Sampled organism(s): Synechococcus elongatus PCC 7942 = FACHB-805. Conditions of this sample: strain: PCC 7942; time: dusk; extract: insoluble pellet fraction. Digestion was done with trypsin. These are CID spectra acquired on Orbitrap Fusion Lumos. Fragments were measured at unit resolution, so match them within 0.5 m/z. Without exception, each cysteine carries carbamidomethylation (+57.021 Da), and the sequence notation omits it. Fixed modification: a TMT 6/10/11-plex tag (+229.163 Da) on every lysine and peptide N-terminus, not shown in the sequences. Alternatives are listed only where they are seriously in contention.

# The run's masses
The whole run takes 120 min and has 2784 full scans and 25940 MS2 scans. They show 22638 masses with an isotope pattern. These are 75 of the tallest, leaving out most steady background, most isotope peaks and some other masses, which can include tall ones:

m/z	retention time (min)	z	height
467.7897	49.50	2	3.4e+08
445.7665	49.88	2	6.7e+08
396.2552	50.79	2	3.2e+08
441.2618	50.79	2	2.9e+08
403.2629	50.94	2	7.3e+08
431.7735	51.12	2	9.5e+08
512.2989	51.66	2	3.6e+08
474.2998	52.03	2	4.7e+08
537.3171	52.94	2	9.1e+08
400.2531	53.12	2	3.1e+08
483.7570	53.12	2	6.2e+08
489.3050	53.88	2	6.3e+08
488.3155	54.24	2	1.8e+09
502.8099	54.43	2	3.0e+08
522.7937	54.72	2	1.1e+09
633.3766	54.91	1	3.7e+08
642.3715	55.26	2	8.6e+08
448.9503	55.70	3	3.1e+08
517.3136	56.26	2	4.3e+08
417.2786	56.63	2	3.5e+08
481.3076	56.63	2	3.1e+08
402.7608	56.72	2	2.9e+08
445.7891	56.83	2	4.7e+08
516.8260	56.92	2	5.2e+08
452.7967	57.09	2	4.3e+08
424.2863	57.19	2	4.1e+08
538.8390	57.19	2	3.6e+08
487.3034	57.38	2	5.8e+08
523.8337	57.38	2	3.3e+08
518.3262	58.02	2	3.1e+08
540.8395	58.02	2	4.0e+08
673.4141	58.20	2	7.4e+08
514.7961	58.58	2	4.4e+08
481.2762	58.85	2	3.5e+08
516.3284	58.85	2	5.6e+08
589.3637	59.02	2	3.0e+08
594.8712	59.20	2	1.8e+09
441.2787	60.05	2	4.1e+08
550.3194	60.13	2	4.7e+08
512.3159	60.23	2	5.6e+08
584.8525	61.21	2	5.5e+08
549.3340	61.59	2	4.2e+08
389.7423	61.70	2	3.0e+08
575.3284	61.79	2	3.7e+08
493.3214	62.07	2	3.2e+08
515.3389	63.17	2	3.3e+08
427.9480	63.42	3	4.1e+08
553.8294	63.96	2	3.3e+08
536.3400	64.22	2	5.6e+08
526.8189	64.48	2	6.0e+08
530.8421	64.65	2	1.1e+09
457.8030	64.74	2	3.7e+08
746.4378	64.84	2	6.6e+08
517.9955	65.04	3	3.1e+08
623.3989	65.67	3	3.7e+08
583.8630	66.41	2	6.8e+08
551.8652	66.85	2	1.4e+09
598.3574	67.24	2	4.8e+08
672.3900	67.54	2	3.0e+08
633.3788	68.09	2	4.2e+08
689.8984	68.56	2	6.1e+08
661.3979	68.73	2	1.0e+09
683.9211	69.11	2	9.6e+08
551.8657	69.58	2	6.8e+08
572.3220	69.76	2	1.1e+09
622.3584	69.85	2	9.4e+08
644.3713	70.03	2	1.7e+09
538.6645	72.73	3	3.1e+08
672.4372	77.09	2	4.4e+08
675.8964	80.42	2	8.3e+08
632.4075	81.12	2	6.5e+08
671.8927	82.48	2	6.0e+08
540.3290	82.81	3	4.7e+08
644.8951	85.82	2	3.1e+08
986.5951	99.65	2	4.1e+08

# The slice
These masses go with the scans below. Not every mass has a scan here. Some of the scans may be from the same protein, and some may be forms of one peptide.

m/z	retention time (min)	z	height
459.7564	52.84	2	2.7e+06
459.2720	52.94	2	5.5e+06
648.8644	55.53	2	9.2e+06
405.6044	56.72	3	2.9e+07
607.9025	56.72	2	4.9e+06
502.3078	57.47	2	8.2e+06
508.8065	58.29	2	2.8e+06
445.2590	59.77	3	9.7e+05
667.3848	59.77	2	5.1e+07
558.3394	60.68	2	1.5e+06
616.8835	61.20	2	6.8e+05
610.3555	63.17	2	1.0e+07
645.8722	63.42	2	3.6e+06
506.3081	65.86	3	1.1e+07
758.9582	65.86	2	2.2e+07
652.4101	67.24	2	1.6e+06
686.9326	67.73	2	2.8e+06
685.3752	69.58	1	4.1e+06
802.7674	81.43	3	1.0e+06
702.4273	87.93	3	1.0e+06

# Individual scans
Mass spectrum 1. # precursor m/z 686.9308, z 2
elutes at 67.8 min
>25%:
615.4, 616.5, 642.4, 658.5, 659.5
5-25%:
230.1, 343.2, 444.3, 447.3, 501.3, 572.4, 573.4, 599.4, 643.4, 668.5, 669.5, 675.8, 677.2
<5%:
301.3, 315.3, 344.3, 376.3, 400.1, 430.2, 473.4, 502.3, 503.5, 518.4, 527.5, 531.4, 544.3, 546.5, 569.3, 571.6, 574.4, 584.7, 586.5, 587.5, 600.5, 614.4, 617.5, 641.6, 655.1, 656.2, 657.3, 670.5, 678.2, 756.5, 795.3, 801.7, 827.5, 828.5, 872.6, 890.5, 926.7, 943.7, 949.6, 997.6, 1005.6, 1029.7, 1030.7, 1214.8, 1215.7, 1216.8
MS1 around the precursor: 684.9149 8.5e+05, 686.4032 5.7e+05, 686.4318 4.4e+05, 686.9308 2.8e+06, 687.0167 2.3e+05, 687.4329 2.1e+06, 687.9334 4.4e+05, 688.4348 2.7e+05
Likeliest peptide: AEAAIAAVAK
How sure: 0.90
From: Uncharacterized AAA domain-containing protein ycf46 (Synpcc7942_1620, Q31MR9)
Identified fragments:
m/z 301.3: b(1)
m/z 376.3: y(1)
m/z 430.2: b(2)
m/z 447.3: y(2)
m/z 501.3: b(3)
m/z 502.3: b(3) 13C
m/z 544.3: a(4)
m/z 546.5: y(3)
m/z 572.4: b(4)
m/z 599.4: y(4)-H2O
m/z 617.5: y(4)
m/z 756.5: b(6)
m/z 801.7: y(6)
m/z 827.5: b(7)
m/z 828.5: b(7) 13C
m/z 872.6: y(7)
m/z 943.7: y(8)
m/z 997.6: b(9)

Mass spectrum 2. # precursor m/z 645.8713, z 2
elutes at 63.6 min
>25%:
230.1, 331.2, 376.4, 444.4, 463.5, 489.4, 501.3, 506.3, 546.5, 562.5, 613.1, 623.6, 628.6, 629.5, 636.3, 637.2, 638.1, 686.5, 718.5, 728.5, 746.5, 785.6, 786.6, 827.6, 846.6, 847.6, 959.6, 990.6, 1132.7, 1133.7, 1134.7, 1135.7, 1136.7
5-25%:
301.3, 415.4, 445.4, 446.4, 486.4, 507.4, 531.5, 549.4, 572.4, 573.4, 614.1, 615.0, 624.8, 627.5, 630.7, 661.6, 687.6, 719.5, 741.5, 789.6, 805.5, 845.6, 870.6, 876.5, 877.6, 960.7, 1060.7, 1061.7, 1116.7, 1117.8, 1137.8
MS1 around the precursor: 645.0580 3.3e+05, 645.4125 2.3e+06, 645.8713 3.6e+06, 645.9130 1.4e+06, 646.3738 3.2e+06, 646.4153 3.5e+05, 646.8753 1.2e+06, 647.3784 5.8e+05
Likeliest peptide: ANASLVPAYR
How sure: 0.99
From: phosphoglucomutase (alpha-D-glucose-1,6-bisphosphate-dependent) (Synpcc7942_0156, Q31RY1)
Identified fragments:
m/z 301.3: b(1)
m/z 415.4: b(2)
m/z 486.4: b(3)
m/z 506.3: y(4)
m/z 507.4: y(4) 13C
m/z 637.2: precursor-H2O++
m/z 686.5: b(5)
m/z 687.6: b(5) 13C
m/z 718.5: y(6)
m/z 719.5: y(6) 13C
m/z 785.6: b(6)
m/z 786.6: b(6) 13C
m/z 805.5: y(7)
m/z 876.5: y(8)
m/z 990.6: y(9)
m/z 1116.7: b(9)

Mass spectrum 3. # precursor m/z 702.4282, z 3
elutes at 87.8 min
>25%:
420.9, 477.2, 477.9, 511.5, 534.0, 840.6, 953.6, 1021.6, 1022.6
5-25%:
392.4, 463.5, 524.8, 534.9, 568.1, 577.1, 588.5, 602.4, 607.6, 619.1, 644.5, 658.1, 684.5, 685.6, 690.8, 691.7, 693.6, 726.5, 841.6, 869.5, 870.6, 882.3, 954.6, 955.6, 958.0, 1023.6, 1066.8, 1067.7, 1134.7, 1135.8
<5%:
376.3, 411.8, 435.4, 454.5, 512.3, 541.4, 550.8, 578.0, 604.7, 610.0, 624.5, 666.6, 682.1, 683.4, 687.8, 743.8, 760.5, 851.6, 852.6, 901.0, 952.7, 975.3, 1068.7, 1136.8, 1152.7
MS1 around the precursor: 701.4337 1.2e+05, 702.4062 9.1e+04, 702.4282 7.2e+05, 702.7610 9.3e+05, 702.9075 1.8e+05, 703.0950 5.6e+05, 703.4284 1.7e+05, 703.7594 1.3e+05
Likeliest peptide: VLVGQGGILS[Dehydrated]TPAVSNLIR
How sure: 0.40
Lower-ranked matches: other, probability 0.60
From: phosphoglucomutase (alpha-D-glucose-1,6-bisphosphate-dependent) (Synpcc7942_0156, Q31RY1), if the peptide is right
Identified fragments:
m/z 420.9: b(7)++
m/z 435.4: y(8)++
m/z 511.5: y(10)-H2O++
m/z 534.0: b(9)++
m/z 541.4: b(3)
m/z 577.1: y(11)++
m/z 602.4: y(5)
m/z 619.1: b(11)++
m/z 683.4: y(6)-H2O
m/z 684.5: y(6)-NH3
m/z 690.8: y(14)++
m/z 726.5: b(5)
m/z 840.6: b(7)
m/z 841.6: b(7) 13C
m/z 851.6: y(8)-H2O
m/z 869.5: y(8)
m/z 870.6: y(8) 13C
m/z 953.6: b(8)
m/z 954.6: b(8) 13C
m/z 1066.8: b(9)
m/z 1067.7: b(9) 13C
m/z 1134.7: y(11)-H2O
m/z 1152.7: y(11)

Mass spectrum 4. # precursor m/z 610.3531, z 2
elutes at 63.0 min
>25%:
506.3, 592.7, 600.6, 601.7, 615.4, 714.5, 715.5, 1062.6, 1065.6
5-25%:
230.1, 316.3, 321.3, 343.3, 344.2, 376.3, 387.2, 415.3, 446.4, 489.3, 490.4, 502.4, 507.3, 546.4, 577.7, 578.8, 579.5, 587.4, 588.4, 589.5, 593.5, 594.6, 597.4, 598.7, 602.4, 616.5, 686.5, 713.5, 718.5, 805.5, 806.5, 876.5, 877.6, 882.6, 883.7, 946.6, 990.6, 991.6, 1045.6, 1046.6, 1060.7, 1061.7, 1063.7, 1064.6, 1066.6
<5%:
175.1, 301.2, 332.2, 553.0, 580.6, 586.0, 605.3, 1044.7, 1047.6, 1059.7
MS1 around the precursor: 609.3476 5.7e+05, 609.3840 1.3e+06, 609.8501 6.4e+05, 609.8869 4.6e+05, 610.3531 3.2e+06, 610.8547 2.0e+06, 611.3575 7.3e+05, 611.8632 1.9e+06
Against scan 2, the neutral mass is about 71.04 Da lighter. The peaks in common include that scan's y(4), y(6), y(7) and y(8). Moved by the same mass: scan 2's b(2) to 344.2 (b(1) here), b(3) to 415.3 (b(2) here), b(5) to 615.4 (b(4) here), b(6) to 714.5 (b(5) here), b(9) to 1045.6 (b(8) here).
Likeliest peptide: NASLVPAYR
How sure: 0.99
From: phosphoglucomutase (alpha-D-glucose-1,6-bisphosphate-dependent) (Synpcc7942_0156, Q31RY1)
Identified fragments:
m/z 175.1: y(1)
m/z 316.3: a(1)
m/z 321.3: y(2)-NH3
m/z 344.2: b(1)
m/z 387.2: a(2)
m/z 415.3: b(2)
m/z 489.3: y(4)-NH3
m/z 490.4: y(4)-NH3 13C
m/z 502.4: b(3)
m/z 506.3: y(4)
m/z 507.3: y(4) 13C
m/z 587.4: a(4) or y(5)-H2O
m/z 597.4: b(4)-H2O
m/z 605.3: y(5)
m/z 615.4: b(4)
m/z 616.5: b(4) 13C
m/z 686.5: a(5)
m/z 714.5: b(5)
m/z 715.5: b(5) 13C
m/z 718.5: y(6)
m/z 805.5: y(7)
m/z 806.5: y(7) 13C
m/z 876.5: y(8)
m/z 877.6: y(8) 13C
m/z 882.6: b(7)
m/z 883.7: b(7) 13C
m/z 1045.6: b(8)
m/z 1046.6: b(8) 13C

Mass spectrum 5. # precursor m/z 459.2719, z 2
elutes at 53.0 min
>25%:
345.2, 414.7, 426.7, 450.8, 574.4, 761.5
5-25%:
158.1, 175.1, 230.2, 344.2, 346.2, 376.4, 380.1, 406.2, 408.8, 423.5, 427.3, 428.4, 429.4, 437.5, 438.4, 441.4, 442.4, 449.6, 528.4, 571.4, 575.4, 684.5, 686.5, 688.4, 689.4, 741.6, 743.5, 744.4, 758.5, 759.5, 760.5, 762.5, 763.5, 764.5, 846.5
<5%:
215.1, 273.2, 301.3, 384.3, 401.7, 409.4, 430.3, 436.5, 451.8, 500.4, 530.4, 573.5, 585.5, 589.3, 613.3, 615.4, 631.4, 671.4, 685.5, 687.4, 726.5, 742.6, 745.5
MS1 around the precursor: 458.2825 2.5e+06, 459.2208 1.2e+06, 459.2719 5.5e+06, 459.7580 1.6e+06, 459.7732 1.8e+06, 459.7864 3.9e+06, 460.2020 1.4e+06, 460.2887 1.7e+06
Likeliest peptide: NLAGTGR
How sure: 0.90
From: Protein translocase subunit SecD (secD, Q31RZ5)
Identified fragments:
m/z 158.1: y(1)-NH3
m/z 175.1: y(1)
m/z 215.1: y(2)-NH3
m/z 344.2: b(1)
m/z 500.4: a(3)
m/z 528.4: b(3)
m/z 574.4: y(6)
m/z 575.4: y(6) 13C
m/z 585.5: b(4)
m/z 686.5: b(5)
m/z 687.4: b(5) 13C
m/z 726.5: b(6)-NH3
m/z 743.5: b(6)
m/z 744.4: b(6) 13C

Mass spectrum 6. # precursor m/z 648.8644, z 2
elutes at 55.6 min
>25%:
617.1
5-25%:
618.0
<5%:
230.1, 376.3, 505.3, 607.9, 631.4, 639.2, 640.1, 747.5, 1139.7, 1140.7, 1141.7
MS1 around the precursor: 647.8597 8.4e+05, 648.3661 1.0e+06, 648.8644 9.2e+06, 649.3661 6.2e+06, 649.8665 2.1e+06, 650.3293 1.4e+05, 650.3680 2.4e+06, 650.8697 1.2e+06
Likeliest peptide: SSM[Oxidation]GAIEK
How sure: 0.90
From: Ribosome-recycling factor (frr, Q31QY0)
Identified fragments:
m/z 505.3: y(2)

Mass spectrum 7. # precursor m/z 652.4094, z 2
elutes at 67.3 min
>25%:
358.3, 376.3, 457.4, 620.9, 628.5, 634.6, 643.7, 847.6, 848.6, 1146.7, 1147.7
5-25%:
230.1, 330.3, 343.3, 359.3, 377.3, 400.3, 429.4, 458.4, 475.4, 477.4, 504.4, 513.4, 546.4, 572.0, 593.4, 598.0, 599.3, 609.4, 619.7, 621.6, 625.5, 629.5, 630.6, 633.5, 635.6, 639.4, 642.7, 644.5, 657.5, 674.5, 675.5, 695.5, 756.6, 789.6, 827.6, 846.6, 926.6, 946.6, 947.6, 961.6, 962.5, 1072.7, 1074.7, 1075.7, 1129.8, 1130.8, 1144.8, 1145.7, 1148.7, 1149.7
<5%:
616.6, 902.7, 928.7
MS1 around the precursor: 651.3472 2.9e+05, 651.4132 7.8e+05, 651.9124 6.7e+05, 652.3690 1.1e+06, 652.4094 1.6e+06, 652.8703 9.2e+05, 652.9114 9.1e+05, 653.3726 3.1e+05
Likeliest peptide: QVPVFQK
How sure: 0.85
Lower-ranked matches: other, probability 0.15
From: phosphoglucomutase (alpha-D-glucose-1,6-bisphosphate-dependent) (Synpcc7942_0156, Q31RY1)
Identified fragments:
m/z 330.3: a(1)
m/z 358.3: b(1)
m/z 376.3: y(1)
m/z 377.3: y(1) 13C
m/z 429.4: a(2)
m/z 457.4: b(2)
m/z 458.4: b(2) 13C
m/z 504.4: y(2)
m/z 625.5: a(4)
m/z 633.5: y(3)-H2O
m/z 643.7: precursor-H2O++
m/z 847.6: y(5)
m/z 848.6: y(5) 13C
m/z 946.6: y(6)
m/z 947.6: y(6) 13C

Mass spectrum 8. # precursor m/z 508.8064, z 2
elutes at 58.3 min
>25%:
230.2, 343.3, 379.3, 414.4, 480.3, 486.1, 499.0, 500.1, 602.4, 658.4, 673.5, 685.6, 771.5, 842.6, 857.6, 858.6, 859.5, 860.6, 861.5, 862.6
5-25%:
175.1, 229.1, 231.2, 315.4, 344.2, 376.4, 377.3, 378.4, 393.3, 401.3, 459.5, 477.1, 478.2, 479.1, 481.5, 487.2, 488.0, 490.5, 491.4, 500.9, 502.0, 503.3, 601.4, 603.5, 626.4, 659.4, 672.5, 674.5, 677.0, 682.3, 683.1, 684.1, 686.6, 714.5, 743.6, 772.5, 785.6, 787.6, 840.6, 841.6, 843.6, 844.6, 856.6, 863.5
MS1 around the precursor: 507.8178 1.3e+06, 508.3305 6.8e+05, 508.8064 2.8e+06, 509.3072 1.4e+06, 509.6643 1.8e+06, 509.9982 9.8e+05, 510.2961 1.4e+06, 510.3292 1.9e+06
Likeliest peptide: NGLSGIAR
How sure: 0.99
From: phosphoglucomutase (alpha-D-glucose-1,6-bisphosphate-dependent) (Synpcc7942_0156, Q31RY1)
Identified fragments:
m/z 175.1: y(1)
m/z 344.2: b(1)
m/z 401.3: b(2)
m/z 500.1: precursor-H2O++
m/z 503.3: y(5)
m/z 601.4: b(4)
m/z 658.4: b(5)
m/z 659.4: b(5) 13C
m/z 673.5: y(7)
m/z 674.5: y(7) 13C
m/z 771.5: b(6)
m/z 772.5: b(6) 13C
m/z 842.6: b(7)
m/z 843.6: b(7) 13C

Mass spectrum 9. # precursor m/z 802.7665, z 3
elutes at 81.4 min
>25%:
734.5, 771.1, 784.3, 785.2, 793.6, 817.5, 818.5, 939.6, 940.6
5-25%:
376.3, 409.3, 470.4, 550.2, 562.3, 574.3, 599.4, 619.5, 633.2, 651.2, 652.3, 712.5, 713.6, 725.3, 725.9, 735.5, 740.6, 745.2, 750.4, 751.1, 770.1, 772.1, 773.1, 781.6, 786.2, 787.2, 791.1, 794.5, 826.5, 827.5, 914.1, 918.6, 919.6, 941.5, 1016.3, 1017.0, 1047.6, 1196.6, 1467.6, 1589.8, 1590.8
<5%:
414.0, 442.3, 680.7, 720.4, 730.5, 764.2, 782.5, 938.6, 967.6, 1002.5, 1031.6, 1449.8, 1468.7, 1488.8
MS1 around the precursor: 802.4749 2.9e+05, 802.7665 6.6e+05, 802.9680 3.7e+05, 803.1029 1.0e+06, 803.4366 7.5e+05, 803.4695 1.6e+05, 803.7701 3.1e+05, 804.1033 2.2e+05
Likeliest peptide: VAQALNLPCYETPTGWK
How sure: 0.99
From: phosphoglucomutase (alpha-D-glucose-1,6-bisphosphate-dependent) (Synpcc7942_0156, Q31RY1)
Identified fragments:
m/z 376.3: y(1)
m/z 409.3: y(5)++
m/z 470.4: b(7)++
m/z 562.3: y(2)
m/z 599.4: b(4)
m/z 619.5: y(3)
m/z 712.5: b(5)
m/z 713.6: b(5) 13C
m/z 720.4: y(4)
m/z 725.3: y(10)-H2O++
m/z 734.5: y(10)++
m/z 745.2: b(11)++
m/z 791.1: y(11)++
m/z 817.5: y(5)
m/z 818.5: y(5) 13C
m/z 826.5: b(6)
m/z 827.5: b(6) 13C
m/z 914.1: b(15)-H2O++
m/z 918.6: y(6)
m/z 919.6: y(6) 13C
m/z 939.6: b(7)
m/z 940.6: b(7) 13C
m/z 1016.3: b(16)++
m/z 1047.6: y(7)
m/z 1196.6: b(9)
m/z 1467.6: y(10)
m/z 1468.7: y(10) 13C
m/z 1488.8: b(11)
m/z 1589.8: b(12)
m/z 1590.8: b(12) 13C

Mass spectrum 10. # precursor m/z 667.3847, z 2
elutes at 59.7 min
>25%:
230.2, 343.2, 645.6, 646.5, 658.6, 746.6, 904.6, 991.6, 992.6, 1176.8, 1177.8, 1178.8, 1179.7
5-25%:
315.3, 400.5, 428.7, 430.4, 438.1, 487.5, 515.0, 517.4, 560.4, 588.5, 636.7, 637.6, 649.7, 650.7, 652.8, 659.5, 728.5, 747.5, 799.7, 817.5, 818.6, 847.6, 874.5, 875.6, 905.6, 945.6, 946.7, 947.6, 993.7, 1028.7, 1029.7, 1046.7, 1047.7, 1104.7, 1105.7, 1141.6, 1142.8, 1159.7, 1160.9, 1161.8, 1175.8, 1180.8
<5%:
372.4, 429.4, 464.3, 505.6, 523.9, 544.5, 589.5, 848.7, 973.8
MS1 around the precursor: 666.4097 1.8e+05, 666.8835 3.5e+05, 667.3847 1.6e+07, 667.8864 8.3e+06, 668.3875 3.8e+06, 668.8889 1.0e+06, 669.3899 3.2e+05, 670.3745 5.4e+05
Likeliest peptide: LSGTGTAGATLR
How sure: 0.99
From: phosphoglucomutase (alpha-D-glucose-1,6-bisphosphate-dependent) (Synpcc7942_0156, Q31RY1)
Identified fragments:
m/z 315.3: a(1)
m/z 343.2: b(1)
m/z 372.4: y(3)-NH3
m/z 430.4: b(2)
m/z 487.5: b(3)
m/z 517.4: y(5)
m/z 560.4: a(4)
m/z 588.5: b(4) or y(6)
m/z 645.6: b(5)
m/z 646.5: b(5) 13C
m/z 658.6: precursor-H2O++
m/z 746.6: y(8) or b(6)
m/z 799.7: b(7)-H2O
m/z 817.5: b(7)
m/z 818.6: b(7) 13C
m/z 847.6: y(9)
m/z 848.7: y(9) 13C
m/z 874.5: b(8)
m/z 875.6: b(8) 13C
m/z 904.6: y(10)
m/z 905.6: y(10) 13C
m/z 945.6: b(9)
m/z 946.7: b(9) 13C
m/z 991.6: y(11)
m/z 992.6: y(11) 13C
m/z 1028.7: b(10)-H2O
m/z 1046.7: b(10)
m/z 1047.7: b(10) 13C
m/z 1141.6: b(11)-H2O
m/z 1142.8: b(11)-H2O 13C
m/z 1159.7: b(11)
m/z 1160.9: b(11) 13C

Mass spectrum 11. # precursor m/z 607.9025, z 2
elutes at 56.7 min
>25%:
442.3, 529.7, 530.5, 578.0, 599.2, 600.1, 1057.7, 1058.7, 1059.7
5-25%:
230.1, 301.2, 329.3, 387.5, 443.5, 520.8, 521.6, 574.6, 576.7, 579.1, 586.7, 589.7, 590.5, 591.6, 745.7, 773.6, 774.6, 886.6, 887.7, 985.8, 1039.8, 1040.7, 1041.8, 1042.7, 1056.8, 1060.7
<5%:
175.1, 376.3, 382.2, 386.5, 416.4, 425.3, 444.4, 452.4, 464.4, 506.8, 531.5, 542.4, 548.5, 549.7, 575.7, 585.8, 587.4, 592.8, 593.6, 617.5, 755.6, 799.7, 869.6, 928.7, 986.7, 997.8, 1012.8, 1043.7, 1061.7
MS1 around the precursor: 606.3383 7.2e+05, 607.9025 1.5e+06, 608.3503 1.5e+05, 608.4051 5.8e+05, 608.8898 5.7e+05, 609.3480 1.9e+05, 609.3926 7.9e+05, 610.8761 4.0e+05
Likeliest peptide: VSKPGLR
How sure: 0.99
From: Small ribosomal subunit protein uS8 (rpsH, Q31L20)
Identified fragments:
m/z 175.1: y(1)
m/z 301.2: a(1)
m/z 329.3: b(1)
m/z 416.4: b(2)
m/z 425.3: y(4)-NH3
m/z 442.3: y(4)
m/z 443.5: y(4) 13C
m/z 599.2: precursor-H2O++
m/z 745.7: a(3)
m/z 755.6: b(3)-H2O
m/z 773.6: b(3)
m/z 774.6: b(3) 13C
m/z 799.7: y(5)
m/z 869.6: y(6)-NH3
m/z 886.6: y(6)
m/z 887.7: y(6) 13C
m/z 1040.7: b(6)
m/z 1041.8: b(6) 13C

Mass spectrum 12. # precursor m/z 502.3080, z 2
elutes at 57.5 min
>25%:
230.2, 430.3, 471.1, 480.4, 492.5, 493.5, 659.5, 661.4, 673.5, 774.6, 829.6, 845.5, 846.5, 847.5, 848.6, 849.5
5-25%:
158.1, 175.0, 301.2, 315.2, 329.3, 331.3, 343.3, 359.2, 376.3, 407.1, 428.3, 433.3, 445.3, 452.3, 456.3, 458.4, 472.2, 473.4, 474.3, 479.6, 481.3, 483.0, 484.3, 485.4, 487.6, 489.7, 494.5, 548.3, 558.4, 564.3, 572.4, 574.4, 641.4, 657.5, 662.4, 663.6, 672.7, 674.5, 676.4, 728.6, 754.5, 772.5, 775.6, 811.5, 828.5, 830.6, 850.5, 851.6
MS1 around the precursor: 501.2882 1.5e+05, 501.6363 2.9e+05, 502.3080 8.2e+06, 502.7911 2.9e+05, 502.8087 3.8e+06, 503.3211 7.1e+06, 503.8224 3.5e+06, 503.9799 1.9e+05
Likeliest peptide: TVGATLGR
How sure: 0.95
From: Protein translocase subunit SecD (secD, Q31RZ5)
Identified fragments:
m/z 158.1: y(1)-NH3
m/z 175.0: y(1)
m/z 331.3: b(1)
m/z 428.3: y(4)-H2O
m/z 430.3: b(2)
m/z 493.5: precursor-H2O++
m/z 558.4: b(4)
m/z 574.4: y(6)
m/z 641.4: b(5)-H2O
m/z 659.5: b(5)
m/z 673.5: y(7)
m/z 674.5: y(7) 13C
m/z 754.5: b(6)-H2O
m/z 772.5: b(6)
m/z 811.5: b(7)-H2O
m/z 829.6: b(7)
m/z 830.6: b(7) 13C

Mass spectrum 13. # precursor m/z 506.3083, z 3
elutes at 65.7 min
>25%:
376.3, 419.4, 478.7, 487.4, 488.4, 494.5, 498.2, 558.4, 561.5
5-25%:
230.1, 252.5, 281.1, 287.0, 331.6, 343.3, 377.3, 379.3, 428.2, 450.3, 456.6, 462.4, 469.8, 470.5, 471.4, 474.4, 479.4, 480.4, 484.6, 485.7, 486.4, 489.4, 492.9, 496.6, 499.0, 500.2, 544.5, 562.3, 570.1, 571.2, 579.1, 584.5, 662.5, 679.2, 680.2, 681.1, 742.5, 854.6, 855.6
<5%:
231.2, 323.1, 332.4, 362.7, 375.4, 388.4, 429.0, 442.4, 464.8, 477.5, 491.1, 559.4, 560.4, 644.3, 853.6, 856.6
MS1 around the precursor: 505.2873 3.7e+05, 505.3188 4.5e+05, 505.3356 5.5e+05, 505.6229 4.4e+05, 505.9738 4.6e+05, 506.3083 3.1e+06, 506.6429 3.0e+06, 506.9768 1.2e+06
Likeliest peptide: SQLPSLTGQK
How sure: 0.99
From: phosphoglucomutase (alpha-D-glucose-1,6-bisphosphate-dependent) (Synpcc7942_0156, Q31RY1)
Identified fragments:
m/z 376.3: y(1)
m/z 377.3: y(1) 13C
m/z 379.3: y(5)-H2O++
m/z 388.4: y(5)++
m/z 419.4: b(6)-H2O++
m/z 471.4: y(7)-H2O++
m/z 478.7: b(7)++
m/z 486.4: y(2)-H2O
m/z 487.4: y(2)-NH3
m/z 558.4: b(3)
m/z 559.4: b(3) 13C
m/z 561.5: y(3)
m/z 562.3: y(3) 13C
m/z 662.5: y(4)
m/z 742.5: b(5)
m/z 855.6: b(6)
m/z 856.6: b(6) 13C

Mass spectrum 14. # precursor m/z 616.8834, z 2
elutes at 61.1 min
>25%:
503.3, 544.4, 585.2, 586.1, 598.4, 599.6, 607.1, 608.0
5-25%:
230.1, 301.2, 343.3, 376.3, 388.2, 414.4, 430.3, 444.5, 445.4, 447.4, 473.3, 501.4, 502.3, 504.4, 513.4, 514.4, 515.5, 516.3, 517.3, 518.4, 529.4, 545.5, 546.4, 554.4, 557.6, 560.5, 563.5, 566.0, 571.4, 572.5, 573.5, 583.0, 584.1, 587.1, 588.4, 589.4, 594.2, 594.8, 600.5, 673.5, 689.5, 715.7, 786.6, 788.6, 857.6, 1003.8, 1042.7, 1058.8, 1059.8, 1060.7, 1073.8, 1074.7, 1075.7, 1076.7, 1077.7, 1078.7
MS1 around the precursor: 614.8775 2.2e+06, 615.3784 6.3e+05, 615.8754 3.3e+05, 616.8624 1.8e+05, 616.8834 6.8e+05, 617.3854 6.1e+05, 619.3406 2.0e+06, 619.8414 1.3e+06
Likeliest peptide: SQVELAK
How sure: 0.90
From: Protein translocase subunit SecD (secD, Q31RZ5)
Identified fragments:
m/z 376.3: y(1)
m/z 430.3: y(2)-NH3
m/z 445.4: b(2)
m/z 447.4: y(2)
m/z 516.3: a(3)
m/z 544.4: b(3)
m/z 545.5: b(3) 13C
m/z 560.5: y(3)
m/z 673.5: b(4)
m/z 689.5: y(4)
m/z 786.6: b(5)
m/z 788.6: y(5)
m/z 857.6: b(6)

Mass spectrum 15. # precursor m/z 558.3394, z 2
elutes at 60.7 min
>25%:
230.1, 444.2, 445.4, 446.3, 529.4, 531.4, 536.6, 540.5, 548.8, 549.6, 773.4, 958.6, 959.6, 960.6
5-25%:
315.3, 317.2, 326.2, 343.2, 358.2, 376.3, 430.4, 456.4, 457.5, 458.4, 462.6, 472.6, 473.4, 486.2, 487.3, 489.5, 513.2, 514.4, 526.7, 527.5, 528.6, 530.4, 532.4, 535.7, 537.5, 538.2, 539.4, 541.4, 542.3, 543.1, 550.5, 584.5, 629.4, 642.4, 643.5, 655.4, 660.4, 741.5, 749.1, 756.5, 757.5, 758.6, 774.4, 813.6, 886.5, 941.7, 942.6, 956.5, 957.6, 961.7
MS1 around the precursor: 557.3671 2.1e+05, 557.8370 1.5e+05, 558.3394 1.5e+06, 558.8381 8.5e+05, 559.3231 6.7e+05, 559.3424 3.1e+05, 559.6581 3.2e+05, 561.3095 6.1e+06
Likeliest peptide: LLQATGQR
How sure: 0.99
From: Uncharacterized AAA domain-containing protein ycf46 (Synpcc7942_1620, Q31MR9)
Identified fragments:
m/z 315.3: a(1)
m/z 343.2: b(1)
m/z 444.2: y(4)-NH3
m/z 456.4: b(2)
m/z 549.6: precursor-H2O++
m/z 584.5: b(3)
m/z 642.4: y(6)-H2O
m/z 655.4: b(4)
m/z 660.4: y(6)
m/z 756.5: b(5)
m/z 757.5: b(5) 13C
m/z 773.4: y(7)
m/z 774.4: y(7) 13C
m/z 813.6: b(6)
m/z 941.7: b(7)
m/z 942.6: b(7) 13C

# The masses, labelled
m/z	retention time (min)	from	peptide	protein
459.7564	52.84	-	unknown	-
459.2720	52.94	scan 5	NLAGTGR	secD
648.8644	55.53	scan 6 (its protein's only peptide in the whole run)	SSM[Oxidation]GAIEK	frr (rests on one peptide)
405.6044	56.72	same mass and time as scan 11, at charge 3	VSKPGLR	rpsH
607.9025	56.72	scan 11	VSKPGLR	rpsH
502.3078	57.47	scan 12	TVGATLGR	secD
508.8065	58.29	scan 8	NGLSGIAR	phosphoglucomutase (alpha-D-glucose-1,6-bisphosphate-dependent) (Q31RY1)
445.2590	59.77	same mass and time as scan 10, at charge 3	LSGTGTAGATLR	phosphoglucomutase (alpha-D-glucose-1,6-bisphosphate-dependent) (Q31RY1)
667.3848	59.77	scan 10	LSGTGTAGATLR	phosphoglucomutase (alpha-D-glucose-1,6-bisphosphate-dependent) (Q31RY1)
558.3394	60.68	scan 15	LLQATGQR	Uncharacterized AAA domain-containing protein ycf46 (Q31MR9)
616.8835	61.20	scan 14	SQVELAK	secD
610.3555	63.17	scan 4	NASLVPAYR	phosphoglucomutase (alpha-D-glucose-1,6-bisphosphate-dependent) (Q31RY1)
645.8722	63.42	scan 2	ANASLVPAYR	phosphoglucomutase (alpha-D-glucose-1,6-bisphosphate-dependent) (Q31RY1)
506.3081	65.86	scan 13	SQLPSLTGQK	phosphoglucomutase (alpha-D-glucose-1,6-bisphosphate-dependent) (Q31RY1)
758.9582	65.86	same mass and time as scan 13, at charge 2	SQLPSLTGQK	phosphoglucomutase (alpha-D-glucose-1,6-bisphosphate-dependent) (Q31RY1)
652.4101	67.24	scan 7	QVPVFQK	phosphoglucomutase (alpha-D-glucose-1,6-bisphosphate-dependent) (Q31RY1)
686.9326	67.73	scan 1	AEAAIAAVAK	Uncharacterized AAA domain-containing protein ycf46 (Q31MR9)
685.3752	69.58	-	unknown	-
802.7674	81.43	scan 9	VAQALNLPCYETPTGWK	phosphoglucomutase (alpha-D-glucose-1,6-bisphosphate-dependent) (Q31RY1)
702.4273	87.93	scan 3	VLVGQGGILS[Dehydrated]TPAVSNLIR (only a guess)	phosphoglucomutase (alpha-D-glucose-1,6-bisphosphate-dependent) (Q31RY1), if the peptide is right

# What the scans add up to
- Scans 1 and 15: 2 peptides of Uncharacterized AAA domain-containing protein ycf46 (Synpcc7942_1620, Q31MR9). These scans cover residues 29-38 and 155-162 of its 501 residues.
- Scans 2, 4, 7, 8, 9, 10 and 13: 7 peptides of phosphoglucomutase (alpha-D-glucose-1,6-bisphosphate-dependent) (Synpcc7942_0156, Q31RY1). These scans cover residues 24-30, 303-320, 331-347, 434-443 and 485-496 of its 543 residues. Scan 3 may belong here too.
- Scans 5, 12 and 14: 3 peptides of Protein translocase subunit SecD (secD, Q31RZ5). These scans cover residues 158-164, 210-216 and 280-287 of its 464 residues.